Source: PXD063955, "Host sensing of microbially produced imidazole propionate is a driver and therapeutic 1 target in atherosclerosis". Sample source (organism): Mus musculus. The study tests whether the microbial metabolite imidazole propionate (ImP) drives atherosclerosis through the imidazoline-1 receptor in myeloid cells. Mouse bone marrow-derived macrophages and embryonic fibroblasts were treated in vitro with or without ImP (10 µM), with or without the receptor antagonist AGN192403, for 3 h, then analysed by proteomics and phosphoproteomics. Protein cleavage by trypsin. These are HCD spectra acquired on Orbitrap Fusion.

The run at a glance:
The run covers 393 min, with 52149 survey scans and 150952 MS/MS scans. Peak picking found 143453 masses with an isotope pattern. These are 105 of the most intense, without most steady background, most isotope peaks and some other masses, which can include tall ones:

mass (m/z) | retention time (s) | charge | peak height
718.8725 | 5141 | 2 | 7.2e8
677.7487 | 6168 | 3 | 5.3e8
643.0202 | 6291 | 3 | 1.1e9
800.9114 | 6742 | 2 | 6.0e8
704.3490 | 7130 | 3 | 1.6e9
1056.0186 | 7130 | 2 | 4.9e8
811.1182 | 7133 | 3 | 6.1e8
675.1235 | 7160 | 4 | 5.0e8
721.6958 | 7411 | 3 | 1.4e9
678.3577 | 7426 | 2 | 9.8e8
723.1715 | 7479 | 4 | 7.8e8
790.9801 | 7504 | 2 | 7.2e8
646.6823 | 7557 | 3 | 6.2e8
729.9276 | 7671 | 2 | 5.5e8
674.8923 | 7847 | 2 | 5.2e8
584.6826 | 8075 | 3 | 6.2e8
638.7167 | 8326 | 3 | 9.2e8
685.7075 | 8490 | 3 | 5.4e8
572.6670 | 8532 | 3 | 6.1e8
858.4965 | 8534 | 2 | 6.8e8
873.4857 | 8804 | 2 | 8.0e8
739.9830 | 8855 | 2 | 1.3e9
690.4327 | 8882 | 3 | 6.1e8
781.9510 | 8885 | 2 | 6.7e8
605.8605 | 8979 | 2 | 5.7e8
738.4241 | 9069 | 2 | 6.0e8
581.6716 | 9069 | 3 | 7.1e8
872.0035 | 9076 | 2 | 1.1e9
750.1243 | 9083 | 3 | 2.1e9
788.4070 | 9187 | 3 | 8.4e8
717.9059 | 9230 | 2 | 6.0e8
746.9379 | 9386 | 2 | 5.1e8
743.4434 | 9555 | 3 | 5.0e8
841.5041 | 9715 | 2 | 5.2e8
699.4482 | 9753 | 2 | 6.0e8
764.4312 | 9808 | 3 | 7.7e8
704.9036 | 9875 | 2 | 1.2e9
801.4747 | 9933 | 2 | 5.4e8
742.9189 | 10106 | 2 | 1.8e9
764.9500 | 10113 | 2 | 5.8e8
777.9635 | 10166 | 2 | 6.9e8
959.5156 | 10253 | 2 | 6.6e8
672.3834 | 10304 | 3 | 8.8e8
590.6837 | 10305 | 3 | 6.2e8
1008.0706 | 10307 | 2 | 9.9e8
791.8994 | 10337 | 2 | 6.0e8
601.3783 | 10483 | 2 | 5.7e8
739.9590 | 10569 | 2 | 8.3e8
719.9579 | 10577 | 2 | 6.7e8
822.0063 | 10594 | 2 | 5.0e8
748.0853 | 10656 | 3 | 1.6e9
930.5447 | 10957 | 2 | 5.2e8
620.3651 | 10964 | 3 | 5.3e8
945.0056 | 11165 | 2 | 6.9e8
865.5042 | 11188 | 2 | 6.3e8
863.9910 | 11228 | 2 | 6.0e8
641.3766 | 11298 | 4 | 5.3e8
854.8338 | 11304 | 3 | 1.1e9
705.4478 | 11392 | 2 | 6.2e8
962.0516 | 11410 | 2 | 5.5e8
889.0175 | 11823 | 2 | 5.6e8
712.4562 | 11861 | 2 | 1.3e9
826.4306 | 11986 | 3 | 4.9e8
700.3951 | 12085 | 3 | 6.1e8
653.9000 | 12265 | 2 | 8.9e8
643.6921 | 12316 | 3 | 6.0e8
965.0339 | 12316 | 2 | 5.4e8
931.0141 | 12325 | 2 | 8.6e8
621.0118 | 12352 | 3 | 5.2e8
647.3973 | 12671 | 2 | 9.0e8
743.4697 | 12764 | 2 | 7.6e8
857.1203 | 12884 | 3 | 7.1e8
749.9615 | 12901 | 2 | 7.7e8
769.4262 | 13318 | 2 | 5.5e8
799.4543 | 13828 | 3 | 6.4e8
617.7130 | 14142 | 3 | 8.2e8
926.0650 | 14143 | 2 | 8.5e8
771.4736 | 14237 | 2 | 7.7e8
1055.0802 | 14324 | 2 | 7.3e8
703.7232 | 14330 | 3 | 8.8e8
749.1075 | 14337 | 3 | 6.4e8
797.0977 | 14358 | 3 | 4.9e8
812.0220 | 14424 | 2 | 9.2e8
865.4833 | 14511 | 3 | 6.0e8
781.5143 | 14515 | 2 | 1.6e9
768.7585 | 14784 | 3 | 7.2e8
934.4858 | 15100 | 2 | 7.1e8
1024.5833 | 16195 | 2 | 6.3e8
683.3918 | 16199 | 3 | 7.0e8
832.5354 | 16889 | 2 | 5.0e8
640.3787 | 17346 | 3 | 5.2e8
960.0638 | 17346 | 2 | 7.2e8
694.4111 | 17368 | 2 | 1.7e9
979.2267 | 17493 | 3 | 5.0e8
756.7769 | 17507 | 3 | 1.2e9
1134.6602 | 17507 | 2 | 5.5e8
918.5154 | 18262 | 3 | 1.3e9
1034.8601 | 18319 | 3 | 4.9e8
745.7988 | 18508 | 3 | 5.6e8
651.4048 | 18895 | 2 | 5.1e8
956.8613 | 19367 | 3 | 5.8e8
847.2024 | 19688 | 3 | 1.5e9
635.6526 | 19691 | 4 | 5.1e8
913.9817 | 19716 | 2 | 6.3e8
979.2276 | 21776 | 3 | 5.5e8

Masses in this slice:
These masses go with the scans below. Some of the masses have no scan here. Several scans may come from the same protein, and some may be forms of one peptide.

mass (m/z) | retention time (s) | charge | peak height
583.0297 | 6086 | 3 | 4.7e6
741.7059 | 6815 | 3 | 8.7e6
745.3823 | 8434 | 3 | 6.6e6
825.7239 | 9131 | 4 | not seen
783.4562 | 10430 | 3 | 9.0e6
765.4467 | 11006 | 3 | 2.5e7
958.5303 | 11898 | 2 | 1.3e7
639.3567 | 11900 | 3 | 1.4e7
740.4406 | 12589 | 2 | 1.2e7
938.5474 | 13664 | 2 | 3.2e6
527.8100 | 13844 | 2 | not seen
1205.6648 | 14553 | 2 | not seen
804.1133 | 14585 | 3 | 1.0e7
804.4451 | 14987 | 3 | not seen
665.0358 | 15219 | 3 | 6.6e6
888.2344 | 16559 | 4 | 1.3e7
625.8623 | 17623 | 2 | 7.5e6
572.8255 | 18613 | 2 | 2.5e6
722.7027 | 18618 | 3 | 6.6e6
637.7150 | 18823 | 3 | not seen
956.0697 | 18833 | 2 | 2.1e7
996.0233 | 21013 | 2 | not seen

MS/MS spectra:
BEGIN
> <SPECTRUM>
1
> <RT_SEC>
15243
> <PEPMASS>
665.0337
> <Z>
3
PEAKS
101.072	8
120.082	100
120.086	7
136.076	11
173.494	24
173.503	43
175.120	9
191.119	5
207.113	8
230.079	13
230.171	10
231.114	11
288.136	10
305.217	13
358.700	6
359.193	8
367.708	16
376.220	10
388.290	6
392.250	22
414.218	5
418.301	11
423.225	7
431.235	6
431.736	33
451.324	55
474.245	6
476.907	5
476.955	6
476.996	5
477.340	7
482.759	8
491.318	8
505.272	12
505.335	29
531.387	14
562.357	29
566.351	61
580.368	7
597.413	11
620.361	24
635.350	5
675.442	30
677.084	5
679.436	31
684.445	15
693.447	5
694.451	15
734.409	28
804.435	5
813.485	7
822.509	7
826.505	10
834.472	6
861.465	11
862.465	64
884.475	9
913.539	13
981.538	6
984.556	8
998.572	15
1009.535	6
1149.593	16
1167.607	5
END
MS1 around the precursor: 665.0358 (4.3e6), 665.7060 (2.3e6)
Peak labels: y1 +K[+304.2071] (451.324); y2 +D (566.351); y3 +I (679.436); y4 +F (826.505); y5 +S (913.539); b1 +[+304.2071]-S (392.250); b2 +L (505.335); b3 +N[+0.9840] (620.361); b4 +N (734.409); b5 +Q (862.465); b6 +F (1009.535); b8 +AS (1167.607); b8-H2O (1149.593); a2 (477.340); a5 (834.472); a6 (981.538); int(N[+0.9840]N) (230.079); Imm-Q (101.072); Imm-F (120.082); intact tag (305.217)
Likeliest peptide: [+304.2071]-SLN[+0.9840]NQFASFIDK[+304.2071]
Chance of being right: 98%

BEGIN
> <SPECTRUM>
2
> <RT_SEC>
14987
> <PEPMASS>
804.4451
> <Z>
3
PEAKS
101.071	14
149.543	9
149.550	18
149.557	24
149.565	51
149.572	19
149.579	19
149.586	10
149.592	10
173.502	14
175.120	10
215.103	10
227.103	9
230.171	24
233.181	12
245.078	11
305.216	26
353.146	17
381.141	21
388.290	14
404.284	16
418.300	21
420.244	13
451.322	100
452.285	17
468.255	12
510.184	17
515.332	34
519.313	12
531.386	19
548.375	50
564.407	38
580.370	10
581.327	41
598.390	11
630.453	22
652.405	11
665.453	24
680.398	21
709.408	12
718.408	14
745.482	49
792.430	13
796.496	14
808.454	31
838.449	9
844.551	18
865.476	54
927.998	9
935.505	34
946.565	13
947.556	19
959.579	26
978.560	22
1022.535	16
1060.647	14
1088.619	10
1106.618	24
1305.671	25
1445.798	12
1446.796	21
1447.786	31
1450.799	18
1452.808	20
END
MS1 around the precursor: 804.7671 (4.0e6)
Peak labels: y1 +K[+304.2071] (451.322); y2 +Q[+0.9840] (580.370); y3 +E (709.408); y4 +E (838.449); y5 +P (935.505); y5^2 (468.255); y6 +S (1022.535); b1 +[+304.2071]-L (418.300); b2 +L (531.386); b3 +V (630.453); b4 +D (745.482); b5 +V (844.551); b6 +D (959.579); b7 +E (1088.619); intact tag (305.216)
Likeliest peptide: [+304.2071]-LLVDVDESTLSPEEQ[+0.9840]K[+304.2071]
Chance of being right: 99%

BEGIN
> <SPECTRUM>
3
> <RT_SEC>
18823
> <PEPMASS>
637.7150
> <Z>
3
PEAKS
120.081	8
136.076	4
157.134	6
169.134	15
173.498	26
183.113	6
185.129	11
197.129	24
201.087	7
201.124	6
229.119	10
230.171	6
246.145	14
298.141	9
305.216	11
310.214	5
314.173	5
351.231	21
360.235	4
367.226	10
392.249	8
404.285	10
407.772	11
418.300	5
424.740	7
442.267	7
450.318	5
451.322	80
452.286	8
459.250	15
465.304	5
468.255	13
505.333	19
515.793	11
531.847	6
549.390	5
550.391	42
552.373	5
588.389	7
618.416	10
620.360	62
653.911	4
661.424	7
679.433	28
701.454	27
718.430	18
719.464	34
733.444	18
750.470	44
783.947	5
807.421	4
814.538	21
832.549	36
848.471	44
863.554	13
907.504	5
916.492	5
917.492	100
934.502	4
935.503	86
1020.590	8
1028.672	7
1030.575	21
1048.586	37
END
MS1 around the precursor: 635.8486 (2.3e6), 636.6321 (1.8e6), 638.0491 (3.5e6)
Peak labels: y1 +K[+304.2071] (451.322); y2 +V (550.391); y3 +E (679.433); y4 +A (750.470); y5 +I (863.554); b1 +[+304.2071]-S (392.249); b2 +L (505.333); b3 +D (620.360); b4 +L (733.444); b5 +D (848.471); b6 +S (935.503); b7 +I (1048.586); y3-H2O (661.424); y4-NH3^2 (367.226); b6-H2O (917.492); b7-H2O (1030.575); a6 (907.504); a7 (1020.590); int(IA-CO) (157.134); int(SI-H2O) (183.113); int(IA) (185.129); int(AE) (201.087); int(SI) (201.124); int(LD) (229.119); int(IAE) (314.173); intact tag (305.216)
Likeliest peptide: [+304.2071]-SLDLDSIIAEVK[+304.2071]
Chance of being right: 99%

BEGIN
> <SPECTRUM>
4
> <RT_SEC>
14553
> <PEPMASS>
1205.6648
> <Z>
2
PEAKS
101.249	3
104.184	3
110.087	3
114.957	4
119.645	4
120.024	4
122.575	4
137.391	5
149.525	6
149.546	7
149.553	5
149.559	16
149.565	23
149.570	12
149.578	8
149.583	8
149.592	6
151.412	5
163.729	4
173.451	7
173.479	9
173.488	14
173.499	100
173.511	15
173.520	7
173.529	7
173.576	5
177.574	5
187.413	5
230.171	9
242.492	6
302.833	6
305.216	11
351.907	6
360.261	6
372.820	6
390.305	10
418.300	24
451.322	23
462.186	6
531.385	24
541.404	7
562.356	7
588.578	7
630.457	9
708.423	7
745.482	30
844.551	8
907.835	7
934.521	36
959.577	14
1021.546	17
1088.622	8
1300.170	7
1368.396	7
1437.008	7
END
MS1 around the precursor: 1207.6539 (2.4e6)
Compared with scan 2, this peptide measures about 1.00 Da lighter. Shared peaks include scan 2's b1, b2, b3, b4, b5, b6, b7 and y1. Moved by the same mass: scan 2's y3 to 708.423, y5 to 934.521, y6 to 1021.546.
Peak labels: y1 +K[+304.2071] (451.322); y3 +EQ (708.423); y5 +PE (934.521); y6 +S (1021.546); b1 +[+304.2071]-L (418.300); b2 +L (531.385); b3 +V (630.457); b4 +D (745.482); b5 +V (844.551); b6 +D (959.577); b7 +E (1088.622); y2-NH3 (562.356); a1 (390.305); intact tag (305.216)
Likeliest peptide: [+304.2071]-LLVDVDESTLSPEEQK[+304.2071]
Chance of being right: 99%

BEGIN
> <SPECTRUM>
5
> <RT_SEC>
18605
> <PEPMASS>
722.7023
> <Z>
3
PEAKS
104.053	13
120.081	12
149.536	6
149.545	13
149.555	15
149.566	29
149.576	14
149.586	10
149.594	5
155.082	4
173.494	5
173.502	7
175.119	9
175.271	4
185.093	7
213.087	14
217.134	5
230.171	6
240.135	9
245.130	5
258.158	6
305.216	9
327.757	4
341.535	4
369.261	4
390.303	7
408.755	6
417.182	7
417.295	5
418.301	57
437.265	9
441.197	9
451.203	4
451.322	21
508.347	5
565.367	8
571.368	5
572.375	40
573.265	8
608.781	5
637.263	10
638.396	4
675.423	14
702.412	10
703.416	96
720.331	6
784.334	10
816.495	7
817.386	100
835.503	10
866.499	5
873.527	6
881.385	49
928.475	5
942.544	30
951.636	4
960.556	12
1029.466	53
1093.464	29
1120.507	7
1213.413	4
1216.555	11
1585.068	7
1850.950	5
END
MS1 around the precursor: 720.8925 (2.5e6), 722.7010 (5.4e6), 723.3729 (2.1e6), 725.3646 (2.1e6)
Peak labels: y1 +R (175.119); y3 +EM[+15.9949] (451.203); y5 +GE (637.263); y6 +F (784.334); y7 +P (881.385); y7^2 (441.197); y9 +PD (1093.464); b1 +[+304.2071]-L (418.301); b3 +PG (572.375); b4 +M (703.416); b5 +I (816.495); b6 +G (873.527); b7 +S (960.556); y2-CH4SO (258.158); y5-CH4SO (573.265); y6-CH4SO (720.331); y7-CH4SO (817.386); y9-CH4SO (1029.466); b7-H2O (942.544); a1 (390.303); a4 (675.423); int(PG) (155.082); int(PD-CO) (185.093); int(PD) (213.087); int(PF-CO) (217.134); int(PF) (245.130); int(DPFG) (417.182); Imm-M (104.053); Imm-F (120.081); intact tag (305.216)
Likeliest peptide: [+304.2071]-LPGMIGSLPDPFGEEM[+15.9949]R
Chance of being right: 99%

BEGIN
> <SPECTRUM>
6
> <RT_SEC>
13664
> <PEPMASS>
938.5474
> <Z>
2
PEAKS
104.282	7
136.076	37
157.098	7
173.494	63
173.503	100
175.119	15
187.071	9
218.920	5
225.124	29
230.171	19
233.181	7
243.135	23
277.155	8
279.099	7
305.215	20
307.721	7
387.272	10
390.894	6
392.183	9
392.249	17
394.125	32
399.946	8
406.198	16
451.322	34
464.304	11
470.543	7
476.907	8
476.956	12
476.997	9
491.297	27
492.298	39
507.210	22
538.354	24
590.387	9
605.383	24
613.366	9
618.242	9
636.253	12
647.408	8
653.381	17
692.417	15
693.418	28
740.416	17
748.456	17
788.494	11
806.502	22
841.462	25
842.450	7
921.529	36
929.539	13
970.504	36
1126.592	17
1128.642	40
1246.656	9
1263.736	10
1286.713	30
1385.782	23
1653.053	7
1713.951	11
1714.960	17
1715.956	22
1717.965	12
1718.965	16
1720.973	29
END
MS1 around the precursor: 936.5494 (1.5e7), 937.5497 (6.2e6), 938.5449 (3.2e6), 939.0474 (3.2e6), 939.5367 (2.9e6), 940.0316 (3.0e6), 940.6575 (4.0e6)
Peak labels: y1 +R (175.119); y3 +VL (387.272); y5 +PE (613.366); y10 (1128.642); y12 +GT (1286.713); y13 +V (1385.782); b1 +[+304.2071]-S (392.249); b3 +VV (590.387); b4 +G (647.408); b5 +T (748.456); b10 (1263.736); precursor-H2O^2 (929.539); Imm-Y (136.076); intact tag (305.215)
Likeliest peptide: [+304.2071]-SVVGTPAYLAPEVLR
Chance of being right: 99%

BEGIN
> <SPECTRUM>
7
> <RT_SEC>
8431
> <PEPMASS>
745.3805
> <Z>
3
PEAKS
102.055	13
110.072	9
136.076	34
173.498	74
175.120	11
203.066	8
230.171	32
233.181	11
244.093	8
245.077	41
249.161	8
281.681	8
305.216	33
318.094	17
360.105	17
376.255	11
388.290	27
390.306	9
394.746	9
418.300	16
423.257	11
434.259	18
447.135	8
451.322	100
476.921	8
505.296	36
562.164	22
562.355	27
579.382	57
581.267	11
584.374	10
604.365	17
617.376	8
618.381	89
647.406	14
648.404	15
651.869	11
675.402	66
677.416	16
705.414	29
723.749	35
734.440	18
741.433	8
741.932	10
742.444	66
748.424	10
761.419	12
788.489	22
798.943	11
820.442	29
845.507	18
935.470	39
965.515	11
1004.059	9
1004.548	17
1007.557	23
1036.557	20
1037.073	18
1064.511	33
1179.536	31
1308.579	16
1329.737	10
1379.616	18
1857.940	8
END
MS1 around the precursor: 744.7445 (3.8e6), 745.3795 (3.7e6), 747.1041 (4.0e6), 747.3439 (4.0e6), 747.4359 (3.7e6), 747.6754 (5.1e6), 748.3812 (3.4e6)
Peak labels: y1 +K[+304.2071] (451.322); y2 +Q (579.382); y3 +Y (742.444); b1 +[+304.2071]-E (434.259); b2 +A (505.296); b3 +I (618.381); b4 +S (705.414); b5 +D (820.442); b6 +D (935.470); b7 +E (1064.511); b8 +D (1179.536); b9 +E (1308.579); b10 +A (1379.616); y2-NH3 (562.355); y2-NH3^2 (281.681); a4 (677.416); int(SD) (203.066); int(DE) (245.077); int(SDD) (318.094); int(DDE) (360.105); int(SDDE) (447.135); Imm-E (102.055); Imm-Y (136.076); intact tag (305.216)
Likeliest peptide: [+304.2071]-EAISDDEDEALYQK[+304.2071]
Chance of being right: 99%

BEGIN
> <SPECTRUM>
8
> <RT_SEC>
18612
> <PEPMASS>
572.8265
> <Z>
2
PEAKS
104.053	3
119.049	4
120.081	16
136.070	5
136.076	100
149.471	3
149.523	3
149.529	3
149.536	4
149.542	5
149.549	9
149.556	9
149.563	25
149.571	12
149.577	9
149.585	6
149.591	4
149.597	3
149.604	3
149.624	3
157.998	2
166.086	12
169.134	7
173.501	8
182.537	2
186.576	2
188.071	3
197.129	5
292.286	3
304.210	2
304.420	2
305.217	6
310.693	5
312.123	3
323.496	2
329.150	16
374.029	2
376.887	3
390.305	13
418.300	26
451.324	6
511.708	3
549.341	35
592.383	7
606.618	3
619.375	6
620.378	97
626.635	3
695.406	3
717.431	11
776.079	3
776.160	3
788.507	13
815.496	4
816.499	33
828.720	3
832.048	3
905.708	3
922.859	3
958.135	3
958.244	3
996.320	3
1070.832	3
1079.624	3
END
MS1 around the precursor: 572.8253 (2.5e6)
Peak labels: y1 +F (166.086); y2 +Y (329.150); b1 +[+304.2071]-I (418.300); b2 +M (549.341); b3 +A (620.378); b4 +P (717.431); b5 +V (816.499); a1 (390.305); a3 (592.383); a5 (788.507); int(PV-CO) (169.134); int(PV) (197.129); Imm-M (104.053); Imm-F (120.081); Imm-Y (136.076); intact tag (305.217)
Likeliest peptide: [+304.2071]-IMAPVYF
Chance of being right: 99%

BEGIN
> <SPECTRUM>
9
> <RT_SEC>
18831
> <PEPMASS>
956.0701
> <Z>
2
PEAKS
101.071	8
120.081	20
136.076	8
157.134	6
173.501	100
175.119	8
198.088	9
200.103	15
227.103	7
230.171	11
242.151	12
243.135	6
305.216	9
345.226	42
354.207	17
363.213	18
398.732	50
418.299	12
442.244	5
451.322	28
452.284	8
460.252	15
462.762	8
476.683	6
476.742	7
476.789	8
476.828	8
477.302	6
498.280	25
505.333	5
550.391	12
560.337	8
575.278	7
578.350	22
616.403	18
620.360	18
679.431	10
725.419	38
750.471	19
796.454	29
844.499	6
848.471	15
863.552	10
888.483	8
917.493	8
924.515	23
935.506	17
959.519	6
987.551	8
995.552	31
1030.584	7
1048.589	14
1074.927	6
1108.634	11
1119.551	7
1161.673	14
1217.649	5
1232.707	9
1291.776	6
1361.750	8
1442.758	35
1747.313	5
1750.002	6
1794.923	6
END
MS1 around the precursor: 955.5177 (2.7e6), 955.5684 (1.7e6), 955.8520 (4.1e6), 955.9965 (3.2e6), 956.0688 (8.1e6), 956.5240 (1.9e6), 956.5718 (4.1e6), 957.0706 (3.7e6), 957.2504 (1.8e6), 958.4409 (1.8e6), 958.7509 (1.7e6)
Same neutral mass as scan 3, at another charge and at about the same time. The peaks in common include that scan's b5, b6, b7, y1, y2, y3, y4 and y5.
Peak labels: y1 +K[+304.2071] (451.322); y2 +V (550.391); y3 +E (679.431); y4 +A (750.471); y5 +I (863.552); y9 (1291.776); b2 +[+304.2071]-SL (505.333); b3 +D (620.360); b5 +LD (848.471); b6 +S (935.506); b7 +I (1048.589); b8 +I (1161.673); b9 +A (1232.707); b10 +E (1361.750); b6-H2O (917.493); b7-H2O (1030.584); intact tag (305.216)
Likeliest peptide: [+304.2071]-SLDLDSIIAEVK[+304.2071]
Chance of being right: 99%

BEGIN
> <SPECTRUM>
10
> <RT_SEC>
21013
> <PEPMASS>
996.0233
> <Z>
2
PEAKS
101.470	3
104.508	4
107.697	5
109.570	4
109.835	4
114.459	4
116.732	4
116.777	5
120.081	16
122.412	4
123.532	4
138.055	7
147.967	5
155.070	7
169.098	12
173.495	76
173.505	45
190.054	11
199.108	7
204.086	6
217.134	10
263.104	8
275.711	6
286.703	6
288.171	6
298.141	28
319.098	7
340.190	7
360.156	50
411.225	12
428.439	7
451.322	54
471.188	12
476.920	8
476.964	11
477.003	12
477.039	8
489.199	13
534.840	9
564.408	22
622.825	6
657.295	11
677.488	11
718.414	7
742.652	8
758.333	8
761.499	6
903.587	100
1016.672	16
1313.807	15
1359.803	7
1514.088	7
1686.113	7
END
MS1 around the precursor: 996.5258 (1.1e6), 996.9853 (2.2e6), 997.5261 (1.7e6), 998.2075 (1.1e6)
Peak labels: y1 +K[+304.2071] (451.322); y2 +L (564.408); y3 +L (677.488); y5 +PE (903.587); y6 +L (1016.672); y9 +PAE (1313.807); b1 +[+42.0106]-M[+15.9949] (190.054); b2 +E (319.098); int(PAE) (298.141); int(ELP) (340.190); int(PFD) (360.156); int(PAEL) (411.225); int(EPFD) (489.199); int(PFDPAE) (657.295); Imm-F (120.081)
Likeliest peptide: [+42.0106]-M[+15.9949]EPFDPAELPELLK[+304.2071]
Chance of being right: 99%

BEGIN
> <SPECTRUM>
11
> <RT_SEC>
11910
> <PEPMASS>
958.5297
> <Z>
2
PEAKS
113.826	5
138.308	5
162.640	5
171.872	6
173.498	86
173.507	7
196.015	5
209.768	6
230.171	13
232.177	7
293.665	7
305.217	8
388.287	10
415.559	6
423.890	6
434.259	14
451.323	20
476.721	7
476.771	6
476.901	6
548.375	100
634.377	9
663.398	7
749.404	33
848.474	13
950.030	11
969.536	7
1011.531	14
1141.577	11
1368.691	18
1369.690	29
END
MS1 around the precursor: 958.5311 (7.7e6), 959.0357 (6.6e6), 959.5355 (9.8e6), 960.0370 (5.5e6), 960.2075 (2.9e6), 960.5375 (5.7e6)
Peak labels: y1 +K[+304.2071] (451.323); y2 +P (548.375); y3 +D (663.398); b1 +[+304.2071]-E (434.259); b3 +SL (634.377); b4 +D (749.404); b5 +V (848.474); b6 +Y (1011.531); b9 +ELD (1368.691); intact tag (305.217); b9 13C (1369.690)
Likeliest peptide: [+304.2071]-ESLDVYELDPK[+304.2071]
Chance of being right: 99%

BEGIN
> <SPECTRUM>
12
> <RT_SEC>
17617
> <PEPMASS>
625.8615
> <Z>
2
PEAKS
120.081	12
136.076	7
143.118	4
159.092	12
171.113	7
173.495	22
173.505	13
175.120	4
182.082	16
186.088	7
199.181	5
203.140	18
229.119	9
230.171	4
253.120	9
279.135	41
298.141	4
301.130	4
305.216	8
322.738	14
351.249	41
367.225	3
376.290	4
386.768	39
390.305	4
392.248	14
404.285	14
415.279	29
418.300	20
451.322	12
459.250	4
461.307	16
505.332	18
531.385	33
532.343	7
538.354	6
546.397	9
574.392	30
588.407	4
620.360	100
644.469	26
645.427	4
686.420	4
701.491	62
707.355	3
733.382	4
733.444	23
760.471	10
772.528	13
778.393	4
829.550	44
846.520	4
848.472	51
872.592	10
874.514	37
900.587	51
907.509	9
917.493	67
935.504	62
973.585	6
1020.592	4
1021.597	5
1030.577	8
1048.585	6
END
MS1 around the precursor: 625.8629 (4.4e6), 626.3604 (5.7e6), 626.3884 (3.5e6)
Against scan 3, this peptide measures about 660.41 Da lighter. Shared peaks include scan 3's b1, b2, b3, b4, b5, b6 and b7. Moved by the same mass: that scan's y5 to 203.140 (y2 here).
Peak labels: y2 +IA (203.140); b1 +[+304.2071]-S (392.248); b2 +L (505.332); b3 +D (620.360); b4 +L (733.444); b5 +D (848.472); b6 +S (935.504); b7 +I (1048.585); b6-H2O (917.493); b7-H2O (1030.577); a6 (907.509); a7 (1020.592); intact tag (305.216)
Likeliest peptide: [+304.2071]-SLDLDSIIA
Chance of being right: 99%

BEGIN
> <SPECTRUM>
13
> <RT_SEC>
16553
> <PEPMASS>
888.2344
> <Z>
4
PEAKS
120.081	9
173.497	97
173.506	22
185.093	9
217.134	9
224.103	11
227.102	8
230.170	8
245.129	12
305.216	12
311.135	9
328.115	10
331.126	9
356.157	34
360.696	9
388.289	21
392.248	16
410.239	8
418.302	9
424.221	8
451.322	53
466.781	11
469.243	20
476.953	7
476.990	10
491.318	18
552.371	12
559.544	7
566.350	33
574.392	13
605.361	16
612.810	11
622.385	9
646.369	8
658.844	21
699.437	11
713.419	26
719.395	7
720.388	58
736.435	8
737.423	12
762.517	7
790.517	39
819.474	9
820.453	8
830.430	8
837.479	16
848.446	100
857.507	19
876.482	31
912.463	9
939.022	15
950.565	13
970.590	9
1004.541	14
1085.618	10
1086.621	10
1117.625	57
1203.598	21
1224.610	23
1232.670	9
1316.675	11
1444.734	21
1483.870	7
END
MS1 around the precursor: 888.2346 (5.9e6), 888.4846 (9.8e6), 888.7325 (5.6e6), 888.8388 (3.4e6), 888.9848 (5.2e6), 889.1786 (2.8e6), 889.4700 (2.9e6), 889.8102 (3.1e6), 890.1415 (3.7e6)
Peak labels: y1 +K[+304.2071] (451.322); y2 +D (566.350); y3 +F (713.419); y4 +Y (876.482); y5 +Q (1004.541); y6 +I (1117.625); y9 +PDD (1444.734); y10^2 +K[+304.2071] (939.022); b1 +[+304.2071]-S (392.248); b2 +V (491.318); b3 +N (605.361); b4 +D (720.388); b5 +Q (848.446); b9 (1203.598); b10 +L (1316.675); b5-H2O (830.430); a5 (820.453); int(PS) (185.093); int(PF-CO) (217.134); int(PF) (245.129); int(PDD) (328.115); int(PSGN) (356.157); int(PSGNL) (469.243); int(PFLK[+304.2071]) (790.517); Imm-F (120.081); intact tag (305.216)
Likeliest peptide: [+304.2071]-SVNDQPSGNLPFLK[+304.2071]PDDIQYFDK[+304.2071]
Chance of being right: 99%
Probably mixed in: [+304.2071]-IGNFTIQNVFPQSDGDSSK[+304.2071] (3+), giving b4 (736.435); b5 (837.479); y6 (912.463); b6 (950.565); y9 (1224.610)

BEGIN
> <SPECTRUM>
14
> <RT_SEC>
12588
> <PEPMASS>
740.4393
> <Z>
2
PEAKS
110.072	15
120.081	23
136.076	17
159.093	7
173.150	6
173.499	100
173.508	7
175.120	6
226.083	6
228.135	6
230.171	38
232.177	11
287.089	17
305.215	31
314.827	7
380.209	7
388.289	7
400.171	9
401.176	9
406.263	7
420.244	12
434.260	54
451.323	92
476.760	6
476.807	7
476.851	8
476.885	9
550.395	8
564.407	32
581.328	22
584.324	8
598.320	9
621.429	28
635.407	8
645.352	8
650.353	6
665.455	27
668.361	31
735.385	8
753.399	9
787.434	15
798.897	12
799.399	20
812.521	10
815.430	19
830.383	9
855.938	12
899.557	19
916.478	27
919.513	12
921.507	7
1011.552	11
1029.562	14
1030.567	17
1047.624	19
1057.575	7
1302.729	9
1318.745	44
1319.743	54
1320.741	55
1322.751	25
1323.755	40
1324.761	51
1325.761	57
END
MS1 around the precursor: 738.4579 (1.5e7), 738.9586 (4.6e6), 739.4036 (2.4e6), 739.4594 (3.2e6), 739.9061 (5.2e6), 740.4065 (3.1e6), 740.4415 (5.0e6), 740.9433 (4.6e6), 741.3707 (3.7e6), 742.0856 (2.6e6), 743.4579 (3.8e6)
Peak labels: y1 +K[+304.2071] (451.323); y2 +L (564.407); y3 +T (665.455); y4 +F (812.521); y5 +S (899.557); b1 +[+304.2071]-E (434.260); b2 +F (581.328); b3 +S (668.361); b4 +F (815.430); b5 +T (916.478); b6 +L (1029.562); b3-H2O (650.353); b6-H2O (1011.552); a1 (406.263); a4 (787.434); Imm-F (120.081); intact tag (305.215); b6 13C (1030.567)
Likeliest peptide: [+304.2071]-EFSFTLK[+304.2071]
Chance of being right: 99%

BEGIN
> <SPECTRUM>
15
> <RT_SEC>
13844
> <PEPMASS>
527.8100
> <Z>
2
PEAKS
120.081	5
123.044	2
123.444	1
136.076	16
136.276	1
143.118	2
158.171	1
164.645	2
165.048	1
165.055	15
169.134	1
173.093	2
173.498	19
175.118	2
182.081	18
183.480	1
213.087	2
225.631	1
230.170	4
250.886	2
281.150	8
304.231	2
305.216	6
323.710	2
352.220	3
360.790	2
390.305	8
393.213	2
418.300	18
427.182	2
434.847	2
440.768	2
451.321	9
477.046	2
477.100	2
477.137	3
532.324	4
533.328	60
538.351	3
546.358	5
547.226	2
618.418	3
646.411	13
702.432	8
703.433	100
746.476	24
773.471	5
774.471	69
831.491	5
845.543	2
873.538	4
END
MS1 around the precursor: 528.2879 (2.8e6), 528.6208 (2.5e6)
Peak labels: y1 +Y (182.081); y2 +V (281.150); b1 +[+304.2071]-I (418.300); b2 +D (533.328); b3 +I (646.411); b4 +G (703.433); b5 +A (774.471); b6 +V (873.538); a1 (390.305); a3 (618.418); a5 (746.476); a6 (845.543); Imm-Y (136.076); intact tag (305.216)
Likeliest peptide: [+304.2071]-IDIGAVY
Chance of being right: 99%

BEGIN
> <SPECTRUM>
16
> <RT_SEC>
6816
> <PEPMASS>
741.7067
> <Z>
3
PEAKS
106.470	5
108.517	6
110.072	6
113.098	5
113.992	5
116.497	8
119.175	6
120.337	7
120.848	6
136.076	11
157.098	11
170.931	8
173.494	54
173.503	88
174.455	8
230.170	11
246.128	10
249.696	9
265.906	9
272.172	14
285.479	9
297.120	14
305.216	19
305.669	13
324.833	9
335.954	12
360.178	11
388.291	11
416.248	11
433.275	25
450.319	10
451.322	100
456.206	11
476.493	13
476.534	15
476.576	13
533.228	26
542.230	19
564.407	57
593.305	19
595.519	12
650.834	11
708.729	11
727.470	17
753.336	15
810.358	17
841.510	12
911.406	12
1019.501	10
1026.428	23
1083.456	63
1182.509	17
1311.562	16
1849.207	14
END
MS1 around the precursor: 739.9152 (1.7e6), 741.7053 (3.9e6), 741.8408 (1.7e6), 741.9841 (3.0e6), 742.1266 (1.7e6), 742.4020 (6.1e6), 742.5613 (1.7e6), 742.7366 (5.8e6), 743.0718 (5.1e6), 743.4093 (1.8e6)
Peak labels: y1 +K[+304.2071] (451.322); y2 +I (564.407); y3 +Y (727.470); y4 +N (841.510); b1 +[+304.2071]-Q (433.275); b2 +C[+57.0215] (593.305); b3 +C[+57.0215] (753.336); b4 +G (810.358); b5 +T (911.406); b6 +D (1026.428); b7 +G (1083.456); b9 +VE (1311.562); int(GV) (157.098); Imm-Y (136.076); intact tag (305.216)
Likeliest peptide: [+304.2071]-QC[+57.0215]C[+57.0215]GTDGVEANYIK[+304.2071]
Chance of being right: 99%

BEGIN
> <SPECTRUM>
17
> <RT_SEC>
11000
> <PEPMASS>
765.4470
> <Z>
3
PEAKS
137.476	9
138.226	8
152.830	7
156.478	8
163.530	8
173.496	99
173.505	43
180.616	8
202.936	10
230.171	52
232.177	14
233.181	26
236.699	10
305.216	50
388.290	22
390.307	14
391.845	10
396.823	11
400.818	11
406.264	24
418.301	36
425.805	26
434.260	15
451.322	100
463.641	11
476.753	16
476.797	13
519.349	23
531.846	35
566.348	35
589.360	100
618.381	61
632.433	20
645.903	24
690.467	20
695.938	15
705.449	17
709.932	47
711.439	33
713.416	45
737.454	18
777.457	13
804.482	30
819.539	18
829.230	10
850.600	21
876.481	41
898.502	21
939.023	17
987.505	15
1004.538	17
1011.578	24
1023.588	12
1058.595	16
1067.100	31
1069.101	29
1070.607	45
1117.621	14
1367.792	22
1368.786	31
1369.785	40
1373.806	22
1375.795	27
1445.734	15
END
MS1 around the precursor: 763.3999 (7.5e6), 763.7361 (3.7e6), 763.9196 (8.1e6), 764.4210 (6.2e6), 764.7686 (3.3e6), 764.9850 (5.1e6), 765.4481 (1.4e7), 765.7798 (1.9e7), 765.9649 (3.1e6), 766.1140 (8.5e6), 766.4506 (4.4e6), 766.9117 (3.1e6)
Compared with scan 13, this peptide measures about 1255.59 Da lighter. Recurring here: scan 13's y1, y2, y3, y4, y5, y6 and y10^2.
Peak labels: y1 +K[+304.2071] (451.322); y2 +D (566.348); y3 +F (713.416); y4 +Y (876.481); y5 +Q (1004.538); y6 +I (1117.621); y10^2 (939.023); b1 +[+304.2071]-L (418.301); b2 +K[+304.2071] (850.600); b2^2 (425.805); b4^2 +PD (531.846); b5^2 +D (589.360); b6^2 +I (645.903); b7^2 +Q (709.932); y5-NH3 (987.505); a1 (390.307); intact tag (305.216)
Likeliest peptide: [+304.2071]-LK[+304.2071]PDDIQYFDK[+304.2071]
Chance of being right: 99%

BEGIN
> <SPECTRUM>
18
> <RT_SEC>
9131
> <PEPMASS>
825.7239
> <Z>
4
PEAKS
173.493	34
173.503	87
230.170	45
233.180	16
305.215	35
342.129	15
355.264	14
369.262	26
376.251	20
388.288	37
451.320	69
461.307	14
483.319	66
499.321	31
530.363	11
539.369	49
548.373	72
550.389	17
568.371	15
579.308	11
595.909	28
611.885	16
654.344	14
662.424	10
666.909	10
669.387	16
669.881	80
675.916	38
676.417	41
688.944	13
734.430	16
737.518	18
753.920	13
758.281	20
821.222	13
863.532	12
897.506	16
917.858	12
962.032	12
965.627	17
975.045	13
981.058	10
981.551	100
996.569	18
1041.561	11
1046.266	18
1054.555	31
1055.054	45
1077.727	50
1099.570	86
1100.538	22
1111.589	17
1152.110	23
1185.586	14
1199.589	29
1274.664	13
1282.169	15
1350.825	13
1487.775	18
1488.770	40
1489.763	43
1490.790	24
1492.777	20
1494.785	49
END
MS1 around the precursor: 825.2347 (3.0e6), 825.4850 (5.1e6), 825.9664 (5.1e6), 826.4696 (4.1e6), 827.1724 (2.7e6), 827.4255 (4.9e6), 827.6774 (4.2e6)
Peak labels: y9 (1099.570); y12^2 +VYK[+304.2071] (897.506); y14^2 +PA (981.551); y17^2 +PED (1152.110); y19^2 +PY (1282.169); b1 +[+304.2071]-K[+304.2071] (737.518); b1^2 (369.262); b3^2 +PY (499.321); b6^2 +PED (669.881); b8^2 +PA (753.920); b11^3 +VYK[+304.2071] (734.430); precursor-H2O^4 (821.222); int(PED) (342.129); int(PAVYK[+304.2071]) (863.532); intact tag (305.215)
Likeliest peptide: [+304.2071]-K[+304.2071]PYPEDPAVYK[+304.2071]PLSQEELQR
Chance of being right: 90%

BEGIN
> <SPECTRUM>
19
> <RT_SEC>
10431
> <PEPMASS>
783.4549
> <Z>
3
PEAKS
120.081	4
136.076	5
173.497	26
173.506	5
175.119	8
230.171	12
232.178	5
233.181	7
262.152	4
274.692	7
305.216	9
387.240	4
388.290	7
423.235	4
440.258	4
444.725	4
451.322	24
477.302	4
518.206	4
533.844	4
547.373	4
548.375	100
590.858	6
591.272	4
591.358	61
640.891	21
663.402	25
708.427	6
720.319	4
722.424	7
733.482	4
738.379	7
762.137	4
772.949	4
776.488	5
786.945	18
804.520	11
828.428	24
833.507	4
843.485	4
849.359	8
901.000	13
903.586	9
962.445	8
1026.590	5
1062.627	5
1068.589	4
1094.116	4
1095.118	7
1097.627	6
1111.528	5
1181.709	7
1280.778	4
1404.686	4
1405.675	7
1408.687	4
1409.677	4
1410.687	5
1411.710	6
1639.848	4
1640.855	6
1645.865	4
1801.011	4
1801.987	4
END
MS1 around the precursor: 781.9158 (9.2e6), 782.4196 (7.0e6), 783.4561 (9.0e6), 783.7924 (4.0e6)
Compared with scan 11, this peptide measures about 432.30 Da heavier. Shared peaks include scan 11's y1, y2 and y3. Moved by the same mass: scan 11's b4 to 1181.709 (b5 here), b5 to 1280.778 (b6 here), b9 to 1801.011 (b10 here).
Peak labels: y1 +K[+304.2071] (451.322); y2 +P (548.375); y2^2 (274.692); y3 +D (663.402); y4 +L (776.488); y6 +YE (1068.589); b3^2 +[+304.2071]-K[+304.2071]ES (477.302); b4^2 +L (533.844); b5 +D (1181.709); b5^2 (591.358); b6 +V (1280.778); b6^2 (640.891); b7^2 +Y (722.424); b8^2 +E (786.945); b9^2 +L (843.485); b10 +D (1801.011); b10^2 (901.000); Imm-Y (136.076); intact tag (305.216)
Likeliest peptide: [+304.2071]-K[+304.2071]ESLDVYELDPK[+304.2071]
Chance of being right: 99%
Probably mixed in: [+304.2071]-TITIAVPDK[+304.2071] (2+), giving b4 (733.482); b5 (804.520); y5 (833.507); b6 (903.586)

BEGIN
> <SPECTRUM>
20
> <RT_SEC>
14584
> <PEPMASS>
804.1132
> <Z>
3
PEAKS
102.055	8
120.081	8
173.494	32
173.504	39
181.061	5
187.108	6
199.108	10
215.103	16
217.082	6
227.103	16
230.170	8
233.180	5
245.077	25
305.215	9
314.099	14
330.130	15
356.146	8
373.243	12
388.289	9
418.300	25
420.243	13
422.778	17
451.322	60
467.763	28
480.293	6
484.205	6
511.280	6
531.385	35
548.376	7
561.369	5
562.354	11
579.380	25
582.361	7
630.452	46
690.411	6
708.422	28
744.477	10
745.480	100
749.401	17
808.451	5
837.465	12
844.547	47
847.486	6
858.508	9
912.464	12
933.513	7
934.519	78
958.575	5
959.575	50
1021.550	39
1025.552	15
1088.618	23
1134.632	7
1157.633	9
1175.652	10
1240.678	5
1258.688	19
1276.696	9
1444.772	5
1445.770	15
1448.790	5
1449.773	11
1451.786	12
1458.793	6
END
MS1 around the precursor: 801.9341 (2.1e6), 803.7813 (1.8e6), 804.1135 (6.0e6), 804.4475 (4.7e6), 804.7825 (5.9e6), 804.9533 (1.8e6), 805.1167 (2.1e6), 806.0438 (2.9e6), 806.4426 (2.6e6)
Same neutral mass as scan 4, at another charge. The peaks in common include scan 4's b4, b5, b6, b7, y1, y3, y5 and y6.
Peak labels: y1 +K[+304.2071] (451.322); y2 +Q (579.380); y3 +E (708.422); y4 +E (837.465); y5 +P (934.519); y5^2 (467.763); y6 +S (1021.550); y6^2 (511.280); y7 +L (1134.632); b1 +[+304.2071]-L (418.300); b2 +L (531.385); b3 +V (630.452); b4 +D (745.480); b5 +V (844.547); b6 +D (959.575); b7 +E (1088.618); b8 +S (1175.652); b9 +T (1276.696); y2-H2O (561.369); y2-NH3 (562.354); y3-H2O (690.411); b8-H2O (1157.633); b9-H2O (1258.688); b11-H2O (1458.793); int(VD-CO) (187.108); int(PE-CO) (199.108); int(VD) (215.103); int(ES) (217.082); int(PE) (227.103); int(DE) (245.077); int(DVD) (330.130); int(PEE) (356.146); int(PEEQ) (484.205); Imm-E (102.055); intact tag (305.215)
Likeliest peptide: [+304.2071]-LLVDVDESTLSPEEQK[+304.2071]
Chance of being right: 99%

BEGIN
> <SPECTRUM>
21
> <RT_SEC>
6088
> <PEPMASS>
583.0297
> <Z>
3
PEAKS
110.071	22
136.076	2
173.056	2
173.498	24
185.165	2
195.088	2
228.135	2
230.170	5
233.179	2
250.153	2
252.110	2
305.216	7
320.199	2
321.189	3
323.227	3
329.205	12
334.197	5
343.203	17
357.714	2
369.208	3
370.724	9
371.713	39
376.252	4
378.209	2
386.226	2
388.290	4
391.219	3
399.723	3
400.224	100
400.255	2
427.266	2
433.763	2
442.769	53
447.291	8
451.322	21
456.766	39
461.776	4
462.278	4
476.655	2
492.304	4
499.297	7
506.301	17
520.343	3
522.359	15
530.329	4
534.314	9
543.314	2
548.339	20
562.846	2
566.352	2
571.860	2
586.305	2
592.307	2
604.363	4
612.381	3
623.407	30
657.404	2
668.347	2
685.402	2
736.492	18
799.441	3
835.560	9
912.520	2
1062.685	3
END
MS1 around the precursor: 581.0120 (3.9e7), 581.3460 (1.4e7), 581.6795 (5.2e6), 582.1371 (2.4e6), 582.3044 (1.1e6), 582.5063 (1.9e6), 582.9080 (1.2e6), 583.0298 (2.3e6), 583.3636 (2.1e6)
Peak labels: y1 +K[+304.2071] (451.322); y2 +A (522.359); y3 +T (623.407); y4 +I (736.492); y5 +V (835.560); y8 +GGI (1062.685); b1 +[+304.2071]-A (376.252); b2 +A (447.291); b3 +T (548.339); b4 +H (685.402); b4^2 (343.203); b5^2 +G (371.713); b6 +G (799.441); b6^2 (400.224); b7 +I (912.520); b7^2 (456.766); b8^2 +V (506.301); b9^2 +I (562.846); b3-H2O (530.329); b4-H2O^2 (334.197); b6-H2O^2 (391.219); b10-H2O^2 (604.363); a3 (520.343); a4 (657.404); int(HG) (195.088); int(GGI) (228.135); int(HGG) (252.110); Imm-H (110.071); intact tag (305.216)
Likeliest peptide: [+304.2071]-AATHGGIVITAK[+304.2071]
Chance of being right: 99%

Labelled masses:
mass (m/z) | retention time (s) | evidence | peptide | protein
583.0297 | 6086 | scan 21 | [+304.2071]-AATHGGIVITAK[+304.2071] | Tango6
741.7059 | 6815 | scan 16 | [+304.2071]-QC[+57.0215]C[+57.0215]GTDGVEANYIK[+304.2071] | Sf3b1
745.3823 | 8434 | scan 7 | [+304.2071]-EAISDDEDEALYQK[+304.2071] | Tango6
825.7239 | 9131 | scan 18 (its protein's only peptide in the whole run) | [+304.2071]-K[+304.2071]PYPEDPAVYK[+304.2071]PLSQEELQR | Cnot4 (rests on one peptide)
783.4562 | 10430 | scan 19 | [+304.2071]-K[+304.2071]ESLDVYELDPK[+304.2071] | Asah1
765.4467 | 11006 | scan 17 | [+304.2071]-LK[+304.2071]PDDIQYFDK[+304.2071] | Sf3b1
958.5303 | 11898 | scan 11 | [+304.2071]-ESLDVYELDPK[+304.2071] | Asah1
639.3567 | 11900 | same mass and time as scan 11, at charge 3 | [+304.2071]-ESLDVYELDPK[+304.2071] | Asah1
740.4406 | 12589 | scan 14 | [+304.2071]-EFSFTLK[+304.2071] | Prim1
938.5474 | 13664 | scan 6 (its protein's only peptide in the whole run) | [+304.2071]-SVVGTPAYLAPEVLR | Prkd1 (or a close relative) (rests on one peptide)
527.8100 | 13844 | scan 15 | [+304.2071]-IDIGAVY | Prim1
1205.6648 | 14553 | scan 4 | [+304.2071]-LLVDVDESTLSPEEQK[+304.2071] | Sf3b1
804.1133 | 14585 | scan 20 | [+304.2071]-LLVDVDESTLSPEEQK[+304.2071] | Sf3b1
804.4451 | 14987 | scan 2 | [+304.2071]-LLVDVDESTLSPEEQ[+0.9840]K[+304.2071] | Sf3b1
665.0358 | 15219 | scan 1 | [+304.2071]-SLN[+0.9840]NQFASFIDK[+304.2071] | KRT1 of Homo sapiens (or a close relative), a contaminant
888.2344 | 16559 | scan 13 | [+304.2071]-SVNDQPSGNLPFLK[+304.2071]PDDIQYFDK[+304.2071] | Sf3b1
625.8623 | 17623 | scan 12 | [+304.2071]-SLDLDSIIA | KRT1 of Homo sapiens (or a close relative), a contaminant
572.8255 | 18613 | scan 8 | [+304.2071]-IMAPVYF | Asah1
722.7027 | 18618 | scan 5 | [+304.2071]-LPGMIGSLPDPFGEEM[+15.9949]R | Asah1
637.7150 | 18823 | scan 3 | [+304.2071]-SLDLDSIIAEVK[+304.2071] | KRT1 of Homo sapiens (or a close relative), a contaminant
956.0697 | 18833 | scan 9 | [+304.2071]-SLDLDSIIAEVK[+304.2071] | KRT1 of Homo sapiens (or a close relative), a contaminant
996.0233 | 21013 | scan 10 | [+42.0106]-M[+15.9949]EPFDPAELPELLK[+304.2071] | Prim1

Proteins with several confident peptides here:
- Scans 1, 3, 9 and 12: 3 peptides of Keratin, type II cytoskeletal 1 (KRT1, P04264, Homo sapiens), a common contaminant. These scans cover residues 186-197 and 344-355 of its 644 residues. 2 of the peptides could also come from a close relative.
- Scans 2, 4, 13, 16, 17 and 20: 4 peptides of Splicing factor 3B subunit 1 (Sf3b1, Q99NB9). These scans cover residues 455-493 and 794-807 of its 1304 residues.
- Scans 5, 8, 11 and 19: 4 peptides of Acid ceramidase (Asah1, Q9WV54). These scans cover residues 100-116, 274-280 and 298-309 of its 394 residues.
- Scans 7 and 21: 2 peptides of Transport and Golgi organization protein 6 homolog (Tango6, Q8C3S2). These scans cover residues 546-571 of its 1079 residues.
- Scans 10, 14 and 15: 3 peptides of DNA primase small subunit (Prim1, P20664). These scans cover residues 1-14, 44-50 and 78-84 of its 417 residues.